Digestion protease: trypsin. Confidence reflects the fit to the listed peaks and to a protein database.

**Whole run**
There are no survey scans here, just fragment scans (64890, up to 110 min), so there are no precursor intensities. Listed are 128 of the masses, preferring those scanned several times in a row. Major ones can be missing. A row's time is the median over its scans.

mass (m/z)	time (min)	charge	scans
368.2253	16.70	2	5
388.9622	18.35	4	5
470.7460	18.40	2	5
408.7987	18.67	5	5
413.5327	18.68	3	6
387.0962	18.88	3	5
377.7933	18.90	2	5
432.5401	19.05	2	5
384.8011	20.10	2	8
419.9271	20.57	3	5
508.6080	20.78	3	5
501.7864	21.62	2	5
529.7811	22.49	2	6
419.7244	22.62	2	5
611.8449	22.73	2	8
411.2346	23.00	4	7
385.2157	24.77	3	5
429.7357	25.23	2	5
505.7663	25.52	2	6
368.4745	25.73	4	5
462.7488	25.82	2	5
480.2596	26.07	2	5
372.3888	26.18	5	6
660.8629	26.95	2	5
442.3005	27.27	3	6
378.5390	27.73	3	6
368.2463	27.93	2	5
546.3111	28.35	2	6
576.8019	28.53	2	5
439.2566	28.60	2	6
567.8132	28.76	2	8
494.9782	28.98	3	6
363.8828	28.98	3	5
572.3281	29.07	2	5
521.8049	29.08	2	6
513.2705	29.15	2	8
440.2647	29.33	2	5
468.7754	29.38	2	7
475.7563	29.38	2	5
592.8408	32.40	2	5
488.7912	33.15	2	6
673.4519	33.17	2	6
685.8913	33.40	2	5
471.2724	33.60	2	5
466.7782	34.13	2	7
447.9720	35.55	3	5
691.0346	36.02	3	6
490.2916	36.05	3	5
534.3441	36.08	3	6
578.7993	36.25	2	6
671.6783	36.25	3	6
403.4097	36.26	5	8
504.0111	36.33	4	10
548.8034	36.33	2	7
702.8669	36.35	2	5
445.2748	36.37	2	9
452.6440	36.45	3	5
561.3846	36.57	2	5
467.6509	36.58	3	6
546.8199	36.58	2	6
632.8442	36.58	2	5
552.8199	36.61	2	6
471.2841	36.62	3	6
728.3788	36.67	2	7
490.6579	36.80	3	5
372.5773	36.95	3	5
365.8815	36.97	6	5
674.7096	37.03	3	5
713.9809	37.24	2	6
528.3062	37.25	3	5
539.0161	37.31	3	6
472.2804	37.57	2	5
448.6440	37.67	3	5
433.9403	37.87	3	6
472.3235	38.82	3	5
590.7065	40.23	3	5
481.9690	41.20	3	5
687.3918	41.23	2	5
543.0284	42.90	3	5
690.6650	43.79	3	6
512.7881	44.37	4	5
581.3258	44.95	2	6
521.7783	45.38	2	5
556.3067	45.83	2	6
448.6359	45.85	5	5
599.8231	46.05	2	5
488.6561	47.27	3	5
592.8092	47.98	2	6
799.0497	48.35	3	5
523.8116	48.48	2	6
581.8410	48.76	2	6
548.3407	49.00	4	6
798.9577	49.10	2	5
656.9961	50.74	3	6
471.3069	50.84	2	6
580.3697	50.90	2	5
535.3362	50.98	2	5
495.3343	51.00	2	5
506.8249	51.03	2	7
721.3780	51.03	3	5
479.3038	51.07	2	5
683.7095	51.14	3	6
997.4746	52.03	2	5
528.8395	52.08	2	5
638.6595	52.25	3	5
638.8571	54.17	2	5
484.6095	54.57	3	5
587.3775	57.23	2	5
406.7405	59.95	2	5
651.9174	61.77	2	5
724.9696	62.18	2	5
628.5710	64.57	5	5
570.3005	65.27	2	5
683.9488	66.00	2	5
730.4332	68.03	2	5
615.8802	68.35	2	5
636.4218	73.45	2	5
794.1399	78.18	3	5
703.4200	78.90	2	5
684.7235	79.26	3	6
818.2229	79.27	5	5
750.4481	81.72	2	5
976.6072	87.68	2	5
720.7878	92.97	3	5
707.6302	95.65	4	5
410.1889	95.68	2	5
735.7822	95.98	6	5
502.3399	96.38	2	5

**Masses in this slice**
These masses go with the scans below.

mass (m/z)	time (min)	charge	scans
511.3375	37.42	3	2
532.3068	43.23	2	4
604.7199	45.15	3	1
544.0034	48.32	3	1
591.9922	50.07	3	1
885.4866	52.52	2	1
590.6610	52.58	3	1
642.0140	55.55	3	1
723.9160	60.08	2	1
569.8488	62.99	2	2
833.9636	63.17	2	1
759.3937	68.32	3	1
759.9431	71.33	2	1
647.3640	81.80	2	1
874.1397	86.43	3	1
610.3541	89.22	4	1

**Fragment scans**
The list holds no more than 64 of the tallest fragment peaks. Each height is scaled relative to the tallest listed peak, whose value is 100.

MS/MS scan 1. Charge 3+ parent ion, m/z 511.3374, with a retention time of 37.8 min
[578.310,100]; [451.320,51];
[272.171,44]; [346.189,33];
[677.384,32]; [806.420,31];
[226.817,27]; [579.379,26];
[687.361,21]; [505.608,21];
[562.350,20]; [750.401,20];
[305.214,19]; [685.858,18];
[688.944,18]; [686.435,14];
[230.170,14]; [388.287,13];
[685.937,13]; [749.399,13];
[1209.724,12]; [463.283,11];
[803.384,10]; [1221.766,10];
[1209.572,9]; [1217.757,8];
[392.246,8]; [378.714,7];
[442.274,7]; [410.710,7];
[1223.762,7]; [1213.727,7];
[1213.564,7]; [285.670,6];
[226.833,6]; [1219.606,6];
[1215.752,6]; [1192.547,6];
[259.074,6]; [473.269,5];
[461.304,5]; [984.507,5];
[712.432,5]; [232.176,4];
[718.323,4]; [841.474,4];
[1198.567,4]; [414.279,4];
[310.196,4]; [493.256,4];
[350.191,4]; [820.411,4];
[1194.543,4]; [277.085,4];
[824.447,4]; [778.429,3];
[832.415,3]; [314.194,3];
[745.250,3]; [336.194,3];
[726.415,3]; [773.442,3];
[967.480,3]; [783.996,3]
Interpretation: not identified

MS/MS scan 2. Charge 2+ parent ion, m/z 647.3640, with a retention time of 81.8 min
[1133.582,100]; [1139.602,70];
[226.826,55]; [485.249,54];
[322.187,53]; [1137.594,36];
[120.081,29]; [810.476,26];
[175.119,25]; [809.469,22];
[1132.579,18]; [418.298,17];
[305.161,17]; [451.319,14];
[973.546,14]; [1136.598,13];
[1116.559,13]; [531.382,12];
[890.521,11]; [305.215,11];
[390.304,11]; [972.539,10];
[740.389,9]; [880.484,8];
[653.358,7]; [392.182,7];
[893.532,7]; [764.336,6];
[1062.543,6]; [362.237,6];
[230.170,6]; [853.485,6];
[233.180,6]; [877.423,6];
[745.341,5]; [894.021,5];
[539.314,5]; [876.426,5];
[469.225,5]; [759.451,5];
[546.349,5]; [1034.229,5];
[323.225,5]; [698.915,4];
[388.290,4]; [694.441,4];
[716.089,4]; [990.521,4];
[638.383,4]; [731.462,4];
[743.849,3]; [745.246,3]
Interpretation: [TMTpro]-IIYDYFR
Assignment confidence: 99%
Explained peaks: immonium F = 120.08 | y1+ = 175.12 | y2-NH3+ = 305.16 | whole tag = 305.22 | y2+ = 322.19 | a1+ = 390.30 | int IYD = 392.18 | b1+ = 418.30 | y3+ = 485.25 | b2+ = 531.38 | b3+ = 694.44 | b4+ = 809.47 | y6+ = 876.43 | y6+ isotope = 877.42 | b5+ = 972.54

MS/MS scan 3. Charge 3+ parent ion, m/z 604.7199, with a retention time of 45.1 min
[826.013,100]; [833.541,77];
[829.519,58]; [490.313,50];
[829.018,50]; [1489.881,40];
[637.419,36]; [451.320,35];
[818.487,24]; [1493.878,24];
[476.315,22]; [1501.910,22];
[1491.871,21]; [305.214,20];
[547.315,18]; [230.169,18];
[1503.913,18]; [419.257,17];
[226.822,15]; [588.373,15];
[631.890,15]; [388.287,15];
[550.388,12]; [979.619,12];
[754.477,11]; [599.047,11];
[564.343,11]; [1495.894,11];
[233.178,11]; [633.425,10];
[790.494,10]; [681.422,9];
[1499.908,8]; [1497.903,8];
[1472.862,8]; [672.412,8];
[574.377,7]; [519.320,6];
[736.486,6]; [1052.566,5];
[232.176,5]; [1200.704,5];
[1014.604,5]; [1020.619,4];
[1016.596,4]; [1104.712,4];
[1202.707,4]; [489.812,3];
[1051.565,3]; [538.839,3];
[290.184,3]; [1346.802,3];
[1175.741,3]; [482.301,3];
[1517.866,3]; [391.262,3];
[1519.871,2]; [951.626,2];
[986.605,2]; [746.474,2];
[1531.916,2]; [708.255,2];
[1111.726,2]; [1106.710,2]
Interpretation: [TMTpro]-NQK[TMTpro]PVSVK[TMTpro]
Assignment confidence: 99%
Explained peaks: whole tag = 305.21 | a1+ = 391.26 | b1+ = 419.26 | y1+ = 451.32 | b3++ = 490.31 | a2+ = 519.32 | b4++ = 538.84 | b2+ = 547.32 | y2+ = 550.39 | b5++ = 588.37 | precursor-NH3+++ = 599.05 | b6++ = 631.89 | y6++ = 633.43 | y3+ = 637.42 | b7-H2O++ = 672.41 | b7++ = 681.42 | y4+ = 736.49 | y5+ = 833.54 | a3+ = 951.63 | b3+ = 979.62 | b5+ = 1175.74

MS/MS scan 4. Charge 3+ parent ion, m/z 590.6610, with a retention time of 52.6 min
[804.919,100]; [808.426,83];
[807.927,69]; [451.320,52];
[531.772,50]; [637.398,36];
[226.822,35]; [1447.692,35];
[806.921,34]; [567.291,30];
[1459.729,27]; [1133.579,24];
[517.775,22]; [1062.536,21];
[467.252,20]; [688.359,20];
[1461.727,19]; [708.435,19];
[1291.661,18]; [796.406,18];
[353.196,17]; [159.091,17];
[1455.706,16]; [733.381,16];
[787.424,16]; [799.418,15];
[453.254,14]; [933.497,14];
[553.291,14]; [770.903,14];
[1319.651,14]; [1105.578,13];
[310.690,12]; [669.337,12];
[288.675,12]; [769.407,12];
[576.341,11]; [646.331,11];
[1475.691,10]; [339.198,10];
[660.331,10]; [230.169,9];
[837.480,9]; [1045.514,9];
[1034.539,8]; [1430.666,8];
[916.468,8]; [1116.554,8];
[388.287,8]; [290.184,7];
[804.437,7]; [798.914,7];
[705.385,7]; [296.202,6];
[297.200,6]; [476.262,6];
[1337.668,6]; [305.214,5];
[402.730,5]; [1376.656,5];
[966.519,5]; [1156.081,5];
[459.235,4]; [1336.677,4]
Interpretation: [TMTpro]-RDEVEEAWK[TMTpro]
Assignment confidence: 99%
Explained peaks: immonium W = 159.09 | b2++ = 288.68 | whole tag = 305.21 | y2-NH3++ = 310.69 | b3++ = 353.20 | b4++ = 402.73 | y1+ = 451.32 | b5++ = 467.25 | b6++ = 531.77 | b7++ = 567.29 | b2+ = 576.34 | y2+ = 637.40 | y8-H2O++ = 646.33 | b8++ = 660.33 | b3-NH3+ = 688.36 | b3+ = 705.39 | y3+ = 708.44 | b4-NH3+ = 787.42 | y4+ = 837.48 | b5-NH3+ = 916.47 | b5+ = 933.50 | y5+ = 966.52 | a6+ = 1034.54 | b6-NH3+ = 1045.51 | b6+ = 1062.54 | a7+ = 1105.58 | b7-NH3+ = 1116.55 | b7+ = 1133.58 | a8+ = 1291.66 | b8+ = 1319.65

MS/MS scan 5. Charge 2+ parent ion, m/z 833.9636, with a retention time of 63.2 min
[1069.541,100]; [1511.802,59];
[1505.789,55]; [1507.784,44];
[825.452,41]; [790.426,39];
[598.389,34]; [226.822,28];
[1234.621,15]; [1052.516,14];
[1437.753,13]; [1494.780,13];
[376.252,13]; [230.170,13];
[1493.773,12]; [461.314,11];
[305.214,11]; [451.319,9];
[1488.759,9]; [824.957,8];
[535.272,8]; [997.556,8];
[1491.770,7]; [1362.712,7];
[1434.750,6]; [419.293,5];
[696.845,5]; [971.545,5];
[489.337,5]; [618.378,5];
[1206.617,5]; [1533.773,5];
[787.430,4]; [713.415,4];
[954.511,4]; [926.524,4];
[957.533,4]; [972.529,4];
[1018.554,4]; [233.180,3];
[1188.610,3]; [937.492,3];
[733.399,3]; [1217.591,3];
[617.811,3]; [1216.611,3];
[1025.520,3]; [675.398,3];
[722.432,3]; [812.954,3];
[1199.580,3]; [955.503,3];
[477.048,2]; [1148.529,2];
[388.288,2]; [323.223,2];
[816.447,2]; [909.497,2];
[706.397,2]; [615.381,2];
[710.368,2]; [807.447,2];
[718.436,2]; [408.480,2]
Interpretation: [TMTpro]-RGMTGFDFK[TMTpro]
Assignment confidence: 99%
Explained peaks: whole tag = 305.21 | y1+ = 451.32 | b1+ = 461.31 | b7++ = 535.27 | y2+ = 598.39 | y3+ = 713.42 | b4-NH3+ = 733.40 | b5-NH3+ = 790.43 | b5+ = 807.45 | precursor-H2O++ = 824.96 | precursor-NH3++ = 825.45 | a6+ = 926.52 | b6-NH3+ = 937.49 | b6+ = 954.51 | y6+ = 1018.55 | b7-NH3+ = 1052.52 | b7+ = 1069.54 | y8-H2O+ = 1188.61 | b8-NH3+ = 1199.58 | y8+ = 1206.62 | b8+ = 1216.61

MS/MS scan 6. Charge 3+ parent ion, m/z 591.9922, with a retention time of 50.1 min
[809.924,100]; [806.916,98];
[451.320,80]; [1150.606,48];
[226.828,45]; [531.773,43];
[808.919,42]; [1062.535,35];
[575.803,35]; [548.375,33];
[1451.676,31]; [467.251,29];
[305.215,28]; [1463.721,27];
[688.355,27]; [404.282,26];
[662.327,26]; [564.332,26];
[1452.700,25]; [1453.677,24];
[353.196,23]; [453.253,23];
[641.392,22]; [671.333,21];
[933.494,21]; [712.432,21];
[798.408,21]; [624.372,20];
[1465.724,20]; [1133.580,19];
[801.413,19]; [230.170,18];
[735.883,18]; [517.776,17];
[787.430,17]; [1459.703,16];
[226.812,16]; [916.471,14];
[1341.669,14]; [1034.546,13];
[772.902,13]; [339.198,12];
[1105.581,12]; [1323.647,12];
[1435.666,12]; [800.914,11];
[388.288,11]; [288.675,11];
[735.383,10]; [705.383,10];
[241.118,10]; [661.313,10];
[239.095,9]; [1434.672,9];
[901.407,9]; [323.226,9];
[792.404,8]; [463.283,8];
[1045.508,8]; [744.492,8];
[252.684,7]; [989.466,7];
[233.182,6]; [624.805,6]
Against scan 4, the neutral mass is about 3.99 Da heavier. Recurring here: scan 4's b3+, b3++, b5+, b5++, b6+, b6++, b7+ and y1+. Moved by the same mass, divided by the ion's charge: that scan's b8+ to 1323.65, b8++ to 662.33, y2+ to 641.39, y3+ to 712.43.
Interpretation: [TMTpro]-RDEVEEAW[Trp->Kynurenin]K[TMTpro]
Assignment confidence: 90%
Explained peaks: b2++ = 288.68 | whole tag = 305.22 | b3++ = 353.20 | y1+ = 451.32 | b5++ = 467.25 | b6++ = 531.77 | y2-NH3+ = 624.37 | y2+ = 641.39 | b8++ = 662.33 | b3-NH3+ = 688.36 | b3+ = 705.38 | y3+ = 712.43 | b4-NH3+ = 787.43 | b5-NH3+ = 916.47 | b5+ = 933.49 | a6+ = 1034.55 | b6-NH3+ = 1045.51 | b6+ = 1062.54 | a7+ = 1105.58 | b7+ = 1133.58 | b8+ = 1323.65

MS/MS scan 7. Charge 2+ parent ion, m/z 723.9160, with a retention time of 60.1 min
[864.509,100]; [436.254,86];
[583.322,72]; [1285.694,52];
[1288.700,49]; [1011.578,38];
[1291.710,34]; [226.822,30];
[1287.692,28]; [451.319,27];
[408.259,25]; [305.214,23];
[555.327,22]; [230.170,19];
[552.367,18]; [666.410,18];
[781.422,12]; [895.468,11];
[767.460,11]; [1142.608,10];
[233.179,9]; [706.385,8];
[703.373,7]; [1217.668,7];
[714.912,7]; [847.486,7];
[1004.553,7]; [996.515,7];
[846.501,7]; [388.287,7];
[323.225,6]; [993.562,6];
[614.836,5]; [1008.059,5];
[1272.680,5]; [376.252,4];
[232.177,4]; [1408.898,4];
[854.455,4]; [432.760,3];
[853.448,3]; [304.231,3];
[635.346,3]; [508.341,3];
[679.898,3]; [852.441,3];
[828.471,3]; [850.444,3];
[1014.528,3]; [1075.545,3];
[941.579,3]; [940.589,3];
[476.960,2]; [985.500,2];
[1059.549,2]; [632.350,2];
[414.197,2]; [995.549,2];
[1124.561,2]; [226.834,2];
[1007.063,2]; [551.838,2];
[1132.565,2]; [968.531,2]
Interpretation: [TMTpro]-MFPTNTK[TMTpro]
Assignment confidence: 99%
Explained peaks: whole tag = 305.21 | a1+ = 408.26 | int PTNT = 414.20 | y5++ = 432.76 | b1+ = 436.25 | y1+ = 451.32 | y2+ = 552.37 | a2+ = 555.33 | b2+ = 583.32 | y3+ = 666.41 | precursor-H2O++ = 714.91 | y4+ = 767.46 | b4+ = 781.42 | y5-H2O+ = 846.50 | y5-NH3+ = 847.49 | y5+ = 864.51 | b5+ = 895.47 | y6-H2O+ = 993.56 | b6+ = 996.52 | y6+ = 1011.58

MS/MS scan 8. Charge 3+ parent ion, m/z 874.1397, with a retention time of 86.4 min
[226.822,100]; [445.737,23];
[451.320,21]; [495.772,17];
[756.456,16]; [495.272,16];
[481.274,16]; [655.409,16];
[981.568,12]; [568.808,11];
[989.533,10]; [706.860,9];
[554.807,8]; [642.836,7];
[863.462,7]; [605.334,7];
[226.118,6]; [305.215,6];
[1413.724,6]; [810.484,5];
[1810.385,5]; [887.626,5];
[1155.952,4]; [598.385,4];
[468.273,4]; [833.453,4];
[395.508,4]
Interpretation: [TMTpro]-YHLN[Deamidated]GVFFELNPQTGFK[TMTpro]
Assignment confidence: 95%
Explained peaks: int PQ = 226.12 | whole tag = 305.22 | b5++ = 445.74 | y1+ = 451.32 | b1+ = 468.27 | b6++ = 495.27 | b6++ isotope = 495.77 | b7++ = 568.81 | y2+ = 598.39 | b2+ = 605.33 | y3+ = 655.41 | b9++ = 706.86 | y4+ = 756.46 | b4+ = 833.45 | y6+ = 981.57 | b6+ = 989.53

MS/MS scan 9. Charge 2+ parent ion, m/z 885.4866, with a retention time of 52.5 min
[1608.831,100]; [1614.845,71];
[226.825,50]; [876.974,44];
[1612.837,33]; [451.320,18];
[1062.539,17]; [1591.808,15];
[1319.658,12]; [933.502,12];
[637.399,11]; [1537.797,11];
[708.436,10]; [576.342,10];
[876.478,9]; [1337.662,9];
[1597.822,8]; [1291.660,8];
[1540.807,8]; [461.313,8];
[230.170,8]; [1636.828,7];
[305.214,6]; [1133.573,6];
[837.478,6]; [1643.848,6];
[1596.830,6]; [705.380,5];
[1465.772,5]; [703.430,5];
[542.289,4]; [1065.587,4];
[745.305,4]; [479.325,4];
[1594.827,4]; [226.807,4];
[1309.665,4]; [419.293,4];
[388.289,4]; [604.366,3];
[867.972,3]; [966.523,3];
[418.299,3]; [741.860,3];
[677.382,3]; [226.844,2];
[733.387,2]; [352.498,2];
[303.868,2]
Same neutral mass as scan 4, in a different charge state and at about the same time. Shared peaks include that scan's b6+, b7+, b8+, y1+, y2+, y3+, y4+ and y5+.
Interpretation: [TMTpro]-RDEVEEAWK[TMTpro]
Assignment confidence: 99%
Explained peaks: whole tag = 305.21 | y1+ = 451.32 | b1+ = 461.31 | b2+ = 576.34 | y2+ = 637.40 | a3+ = 677.38 | b3+ = 705.38 | y3+ = 708.44 | y4+ = 837.48 | precursor-H2O++ = 876.48 | precursor-NH3++ = 876.97 | b5+ = 933.50 | y5+ = 966.52 | b6+ = 1062.54 | y6+ = 1065.59 | b7+ = 1133.57 | y8-H2O+ = 1291.66 | y8+ = 1309.67 | b8+ = 1319.66

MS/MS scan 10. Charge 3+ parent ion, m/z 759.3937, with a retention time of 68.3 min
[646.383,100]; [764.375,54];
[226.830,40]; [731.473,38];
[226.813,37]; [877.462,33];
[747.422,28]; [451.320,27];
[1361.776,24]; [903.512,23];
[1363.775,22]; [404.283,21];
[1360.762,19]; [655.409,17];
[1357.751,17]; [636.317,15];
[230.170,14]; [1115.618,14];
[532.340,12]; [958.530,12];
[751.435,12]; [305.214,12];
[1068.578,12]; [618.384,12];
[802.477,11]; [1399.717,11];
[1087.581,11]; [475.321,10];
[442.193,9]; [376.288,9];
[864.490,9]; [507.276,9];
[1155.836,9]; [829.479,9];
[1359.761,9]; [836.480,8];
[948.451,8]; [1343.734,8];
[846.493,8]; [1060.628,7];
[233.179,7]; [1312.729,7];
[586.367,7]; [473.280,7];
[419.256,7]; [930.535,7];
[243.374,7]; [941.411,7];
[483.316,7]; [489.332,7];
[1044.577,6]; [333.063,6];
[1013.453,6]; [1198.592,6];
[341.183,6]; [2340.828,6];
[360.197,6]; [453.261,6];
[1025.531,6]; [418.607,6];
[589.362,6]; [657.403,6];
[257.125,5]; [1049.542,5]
Interpretation: [TMTpro]-SDEQLPSQEEATAILNAR
Assignment confidence: 99%
Explained peaks: whole tag = 305.21 | y3+ = 360.20 | int PSQE = 442.19 | y4+ = 473.28 | b2+ = 507.28 | y5+ = 586.37 | b3+ = 636.32 | y6+ = 657.40 | b4+ = 764.38 | y8+ = 829.48 | b5+ = 877.46 | y9+ = 958.53 | y10+ = 1087.58 | y11-NH3+ = 1198.59 | y13+ = 1399.72

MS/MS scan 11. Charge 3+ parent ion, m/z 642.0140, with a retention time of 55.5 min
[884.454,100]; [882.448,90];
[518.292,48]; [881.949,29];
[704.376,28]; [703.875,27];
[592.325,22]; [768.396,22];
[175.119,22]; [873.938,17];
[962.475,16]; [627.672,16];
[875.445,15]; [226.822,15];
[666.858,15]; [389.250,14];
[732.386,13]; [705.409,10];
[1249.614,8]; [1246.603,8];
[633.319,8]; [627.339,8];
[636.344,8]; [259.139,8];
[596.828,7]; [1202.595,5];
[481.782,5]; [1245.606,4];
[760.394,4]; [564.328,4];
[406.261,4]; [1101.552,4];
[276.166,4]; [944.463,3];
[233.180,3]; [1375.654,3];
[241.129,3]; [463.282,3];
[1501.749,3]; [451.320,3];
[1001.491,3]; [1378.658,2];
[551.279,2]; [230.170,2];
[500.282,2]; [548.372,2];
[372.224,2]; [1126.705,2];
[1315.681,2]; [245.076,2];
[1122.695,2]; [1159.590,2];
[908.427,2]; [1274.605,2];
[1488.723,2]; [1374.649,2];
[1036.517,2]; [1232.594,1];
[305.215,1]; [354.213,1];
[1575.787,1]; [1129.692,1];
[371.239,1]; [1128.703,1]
Interpretation: [TMTpro]-TGELTRTEVDELTR
Assignment confidence: 99%
Explained peaks: y1+ = 175.12 | int DE = 245.08 | y2-NH3+ = 259.14 | y2+ = 276.17 | whole tag = 305.22 | y3-H2O+ = 371.24 | y3-NH3+ = 372.22 | y3+ = 389.25 | b1+ = 406.26 | b2+ = 463.28 | b6++ = 481.78 | y4-H2O+ = 500.28 | y4+ = 518.29 | y9-NH3++ = 551.28 | a3+ = 564.33 | b3+ = 592.33 | b8++ = 596.83 | y5+ = 633.32 | precursor-NH3+++ = 636.34 | y11++ = 666.86 | b10++ = 703.88 | b10++ isotope = 704.38 | b4+ = 705.41 | y6+ = 732.39 | b11++ = 768.40 | y8-H2O+ = 944.46 | y8+ = 962.48 | y9-NH3+ = 1101.55 | y10-NH3+ = 1202.60 | y11-NH3+ = 1315.68 | y13-NH3+ = 1501.75

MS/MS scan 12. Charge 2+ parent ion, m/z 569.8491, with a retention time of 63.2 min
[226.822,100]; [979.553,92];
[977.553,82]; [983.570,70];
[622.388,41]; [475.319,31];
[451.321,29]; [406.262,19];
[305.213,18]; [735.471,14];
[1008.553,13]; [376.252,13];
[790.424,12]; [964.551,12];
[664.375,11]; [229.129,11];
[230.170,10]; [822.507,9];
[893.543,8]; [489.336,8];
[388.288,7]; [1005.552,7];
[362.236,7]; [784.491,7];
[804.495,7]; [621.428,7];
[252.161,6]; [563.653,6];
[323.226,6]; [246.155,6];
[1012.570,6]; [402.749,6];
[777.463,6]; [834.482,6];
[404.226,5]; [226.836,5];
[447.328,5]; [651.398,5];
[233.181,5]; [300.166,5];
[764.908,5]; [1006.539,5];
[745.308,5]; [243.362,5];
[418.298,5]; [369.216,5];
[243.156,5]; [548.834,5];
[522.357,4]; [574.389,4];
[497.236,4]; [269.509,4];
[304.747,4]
Interpretation: [TMTpro]-GIFISAAR
Assignment confidence: 99%
Explained peaks: y2-NH3+ = 229.13 | y2+ = 246.16 | y3-NH3+ = 300.17 | whole tag = 305.21 | b1+ = 362.24 | y4+ = 404.23 | a2+ = 447.33 | b2+ = 475.32 | b3+ = 622.39 | y6+ = 664.38 | b4+ = 735.47 | y7+ = 777.46 | b5-H2O+ = 804.50 | b5+ = 822.51 | b6+ = 893.54

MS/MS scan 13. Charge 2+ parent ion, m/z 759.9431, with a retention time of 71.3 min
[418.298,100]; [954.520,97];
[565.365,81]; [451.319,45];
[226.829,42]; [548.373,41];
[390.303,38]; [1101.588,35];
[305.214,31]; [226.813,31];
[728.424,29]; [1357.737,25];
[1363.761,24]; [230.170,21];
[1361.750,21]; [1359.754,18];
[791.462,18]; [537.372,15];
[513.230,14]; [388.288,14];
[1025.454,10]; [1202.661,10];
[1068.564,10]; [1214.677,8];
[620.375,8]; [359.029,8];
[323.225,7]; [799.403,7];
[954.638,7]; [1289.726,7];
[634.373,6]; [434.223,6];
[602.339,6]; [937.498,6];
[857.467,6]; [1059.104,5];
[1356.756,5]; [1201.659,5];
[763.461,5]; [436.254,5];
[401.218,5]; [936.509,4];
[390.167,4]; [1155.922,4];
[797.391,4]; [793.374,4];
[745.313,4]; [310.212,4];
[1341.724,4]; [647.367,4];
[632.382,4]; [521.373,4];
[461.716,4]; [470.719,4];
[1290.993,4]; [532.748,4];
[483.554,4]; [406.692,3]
Interpretation: [TMTpro]-LFPEYNK[TMTpro]
Assignment confidence: 99%
Explained peaks: whole tag = 305.21 | int PEY = 390.17 | a1+ = 390.30 | b1+ = 418.30 | y1+ = 451.32 | a2+ = 537.37 | b2+ = 565.37 | y3+ = 728.42 | a4+ = 763.46 | b4+ = 791.46 | y4+ = 857.47 | b5-H2O+ = 936.51 | y5-NH3+ = 937.50 | b5+ = 954.52 | b6+ = 1068.56 | y6+ = 1101.59

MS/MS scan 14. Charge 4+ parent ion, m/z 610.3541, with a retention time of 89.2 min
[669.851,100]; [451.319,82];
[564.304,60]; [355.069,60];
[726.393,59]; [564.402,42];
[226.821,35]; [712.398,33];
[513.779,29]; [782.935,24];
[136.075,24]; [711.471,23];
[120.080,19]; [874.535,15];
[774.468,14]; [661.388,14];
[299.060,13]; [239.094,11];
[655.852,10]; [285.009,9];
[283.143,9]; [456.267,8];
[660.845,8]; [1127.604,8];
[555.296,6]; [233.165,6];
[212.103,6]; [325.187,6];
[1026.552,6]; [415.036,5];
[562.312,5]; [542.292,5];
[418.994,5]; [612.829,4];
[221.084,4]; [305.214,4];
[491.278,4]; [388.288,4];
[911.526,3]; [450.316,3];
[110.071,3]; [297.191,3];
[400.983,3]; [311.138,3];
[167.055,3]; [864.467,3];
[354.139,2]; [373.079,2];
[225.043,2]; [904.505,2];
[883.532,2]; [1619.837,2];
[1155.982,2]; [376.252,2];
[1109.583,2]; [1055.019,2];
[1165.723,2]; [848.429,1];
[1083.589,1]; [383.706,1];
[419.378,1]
Interpretation: [TMTpro]-ADAVLHDTPNILYFIK[TMTpro]
Assignment confidence: 99%
Explained peaks: immonium H = 110.07 | immonium F = 120.08 | immonium Y = 136.08 | int PN = 212.10 | int YF-CO = 283.14 | whole tag = 305.21 | int YF = 311.14 | int PNI = 325.19 | int HDT = 354.14 | b1+ = 376.25 | y1+ = 451.32 | b6++ = 456.27 | b2+ = 491.28 | b7++ = 513.78 | b8-H2O++ = 555.30 | b3+ = 562.31 | b8++ = 564.30 | y2+ = 564.40 | b9++ = 612.83 | b10-H2O++ = 660.85 | b4+ = 661.39 | b10++ = 669.85 | y3+ = 711.47 | b11++ = 726.39 | b5+ = 774.47 | b12++ = 782.94 | b13++ = 864.47 | y4+ = 874.54 | a6+ = 883.53 | b6+ = 911.53 | b7+ = 1026.55 | b8-H2O+ = 1109.58 | b8+ = 1127.60

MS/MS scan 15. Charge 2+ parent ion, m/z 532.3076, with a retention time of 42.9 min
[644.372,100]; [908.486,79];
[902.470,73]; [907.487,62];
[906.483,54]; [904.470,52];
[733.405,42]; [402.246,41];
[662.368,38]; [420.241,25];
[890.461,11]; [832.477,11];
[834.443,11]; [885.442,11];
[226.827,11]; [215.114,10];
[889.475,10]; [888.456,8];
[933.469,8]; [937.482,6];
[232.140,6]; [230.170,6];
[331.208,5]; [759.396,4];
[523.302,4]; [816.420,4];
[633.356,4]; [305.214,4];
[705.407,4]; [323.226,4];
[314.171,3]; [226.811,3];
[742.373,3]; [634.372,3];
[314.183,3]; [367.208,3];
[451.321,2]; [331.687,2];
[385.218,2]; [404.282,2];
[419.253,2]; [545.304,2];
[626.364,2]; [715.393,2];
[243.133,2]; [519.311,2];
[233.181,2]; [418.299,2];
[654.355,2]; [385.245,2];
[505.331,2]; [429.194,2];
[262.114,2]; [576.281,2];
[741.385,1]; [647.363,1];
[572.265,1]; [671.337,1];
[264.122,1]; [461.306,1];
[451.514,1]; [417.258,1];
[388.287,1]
Interpretation: [TMTpro]-DIEAVGR
Assignment confidence: 85%
Explained peaks: y2-NH3+ = 215.11 | y2+ = 232.14 | whole tag = 305.21 | int IEA = 314.17 | y3-NH3+ = 314.18 | y3+ = 331.21 | y4-NH3+ = 385.22 | y4+ = 402.25 | b1+ = 420.24 | a2+ = 505.33 | precursor-H2O++ = 523.30 | y6-H2O+ = 626.36 | a3+ = 634.37 | y6+ = 644.37 | b3+ = 662.37 | a4+ = 705.41 | b4-H2O+ = 715.39 | b4+ = 733.41 | b5+ = 832.48

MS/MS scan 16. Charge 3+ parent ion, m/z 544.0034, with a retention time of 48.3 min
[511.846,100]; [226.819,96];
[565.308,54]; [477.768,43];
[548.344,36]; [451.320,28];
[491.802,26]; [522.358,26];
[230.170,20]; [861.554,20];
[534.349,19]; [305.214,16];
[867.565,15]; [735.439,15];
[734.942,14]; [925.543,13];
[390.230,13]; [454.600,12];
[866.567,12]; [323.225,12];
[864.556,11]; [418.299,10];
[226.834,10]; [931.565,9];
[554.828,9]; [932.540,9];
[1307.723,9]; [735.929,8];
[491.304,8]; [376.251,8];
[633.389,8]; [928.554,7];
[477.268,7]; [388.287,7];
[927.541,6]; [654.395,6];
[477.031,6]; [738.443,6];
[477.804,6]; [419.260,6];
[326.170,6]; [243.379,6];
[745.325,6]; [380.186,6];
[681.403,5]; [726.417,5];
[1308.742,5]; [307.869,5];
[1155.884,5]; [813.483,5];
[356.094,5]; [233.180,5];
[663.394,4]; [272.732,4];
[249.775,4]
Interpretation: not identified

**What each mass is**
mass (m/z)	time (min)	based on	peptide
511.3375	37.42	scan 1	unlabelled
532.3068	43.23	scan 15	[TMTpro]-DIEAVGR
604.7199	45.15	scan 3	[TMTpro]-NQK[TMTpro]PVSVK[TMTpro]
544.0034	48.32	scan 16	unlabelled
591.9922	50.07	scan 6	[TMTpro]-RDEVEEAW[Trp->Kynurenin]K[TMTpro]
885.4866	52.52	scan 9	[TMTpro]-RDEVEEAWK[TMTpro]
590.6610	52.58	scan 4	[TMTpro]-RDEVEEAWK[TMTpro]
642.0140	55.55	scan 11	[TMTpro]-TGELTRTEVDELTR
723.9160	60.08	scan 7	[TMTpro]-MFPTNTK[TMTpro]
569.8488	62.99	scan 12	[TMTpro]-GIFISAAR
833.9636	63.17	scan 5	[TMTpro]-RGMTGFDFK[TMTpro]
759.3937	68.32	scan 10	[TMTpro]-SDEQLPSQEEATAILNAR
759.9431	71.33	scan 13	[TMTpro]-LFPEYNK[TMTpro]
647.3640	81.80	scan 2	[TMTpro]-IIYDYFR
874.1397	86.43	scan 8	[TMTpro]-YHLN[Deamidated]GVFFELNPQTGFK[TMTpro]
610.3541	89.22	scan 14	[TMTpro]-ADAVLHDTPNILYFIK[TMTpro]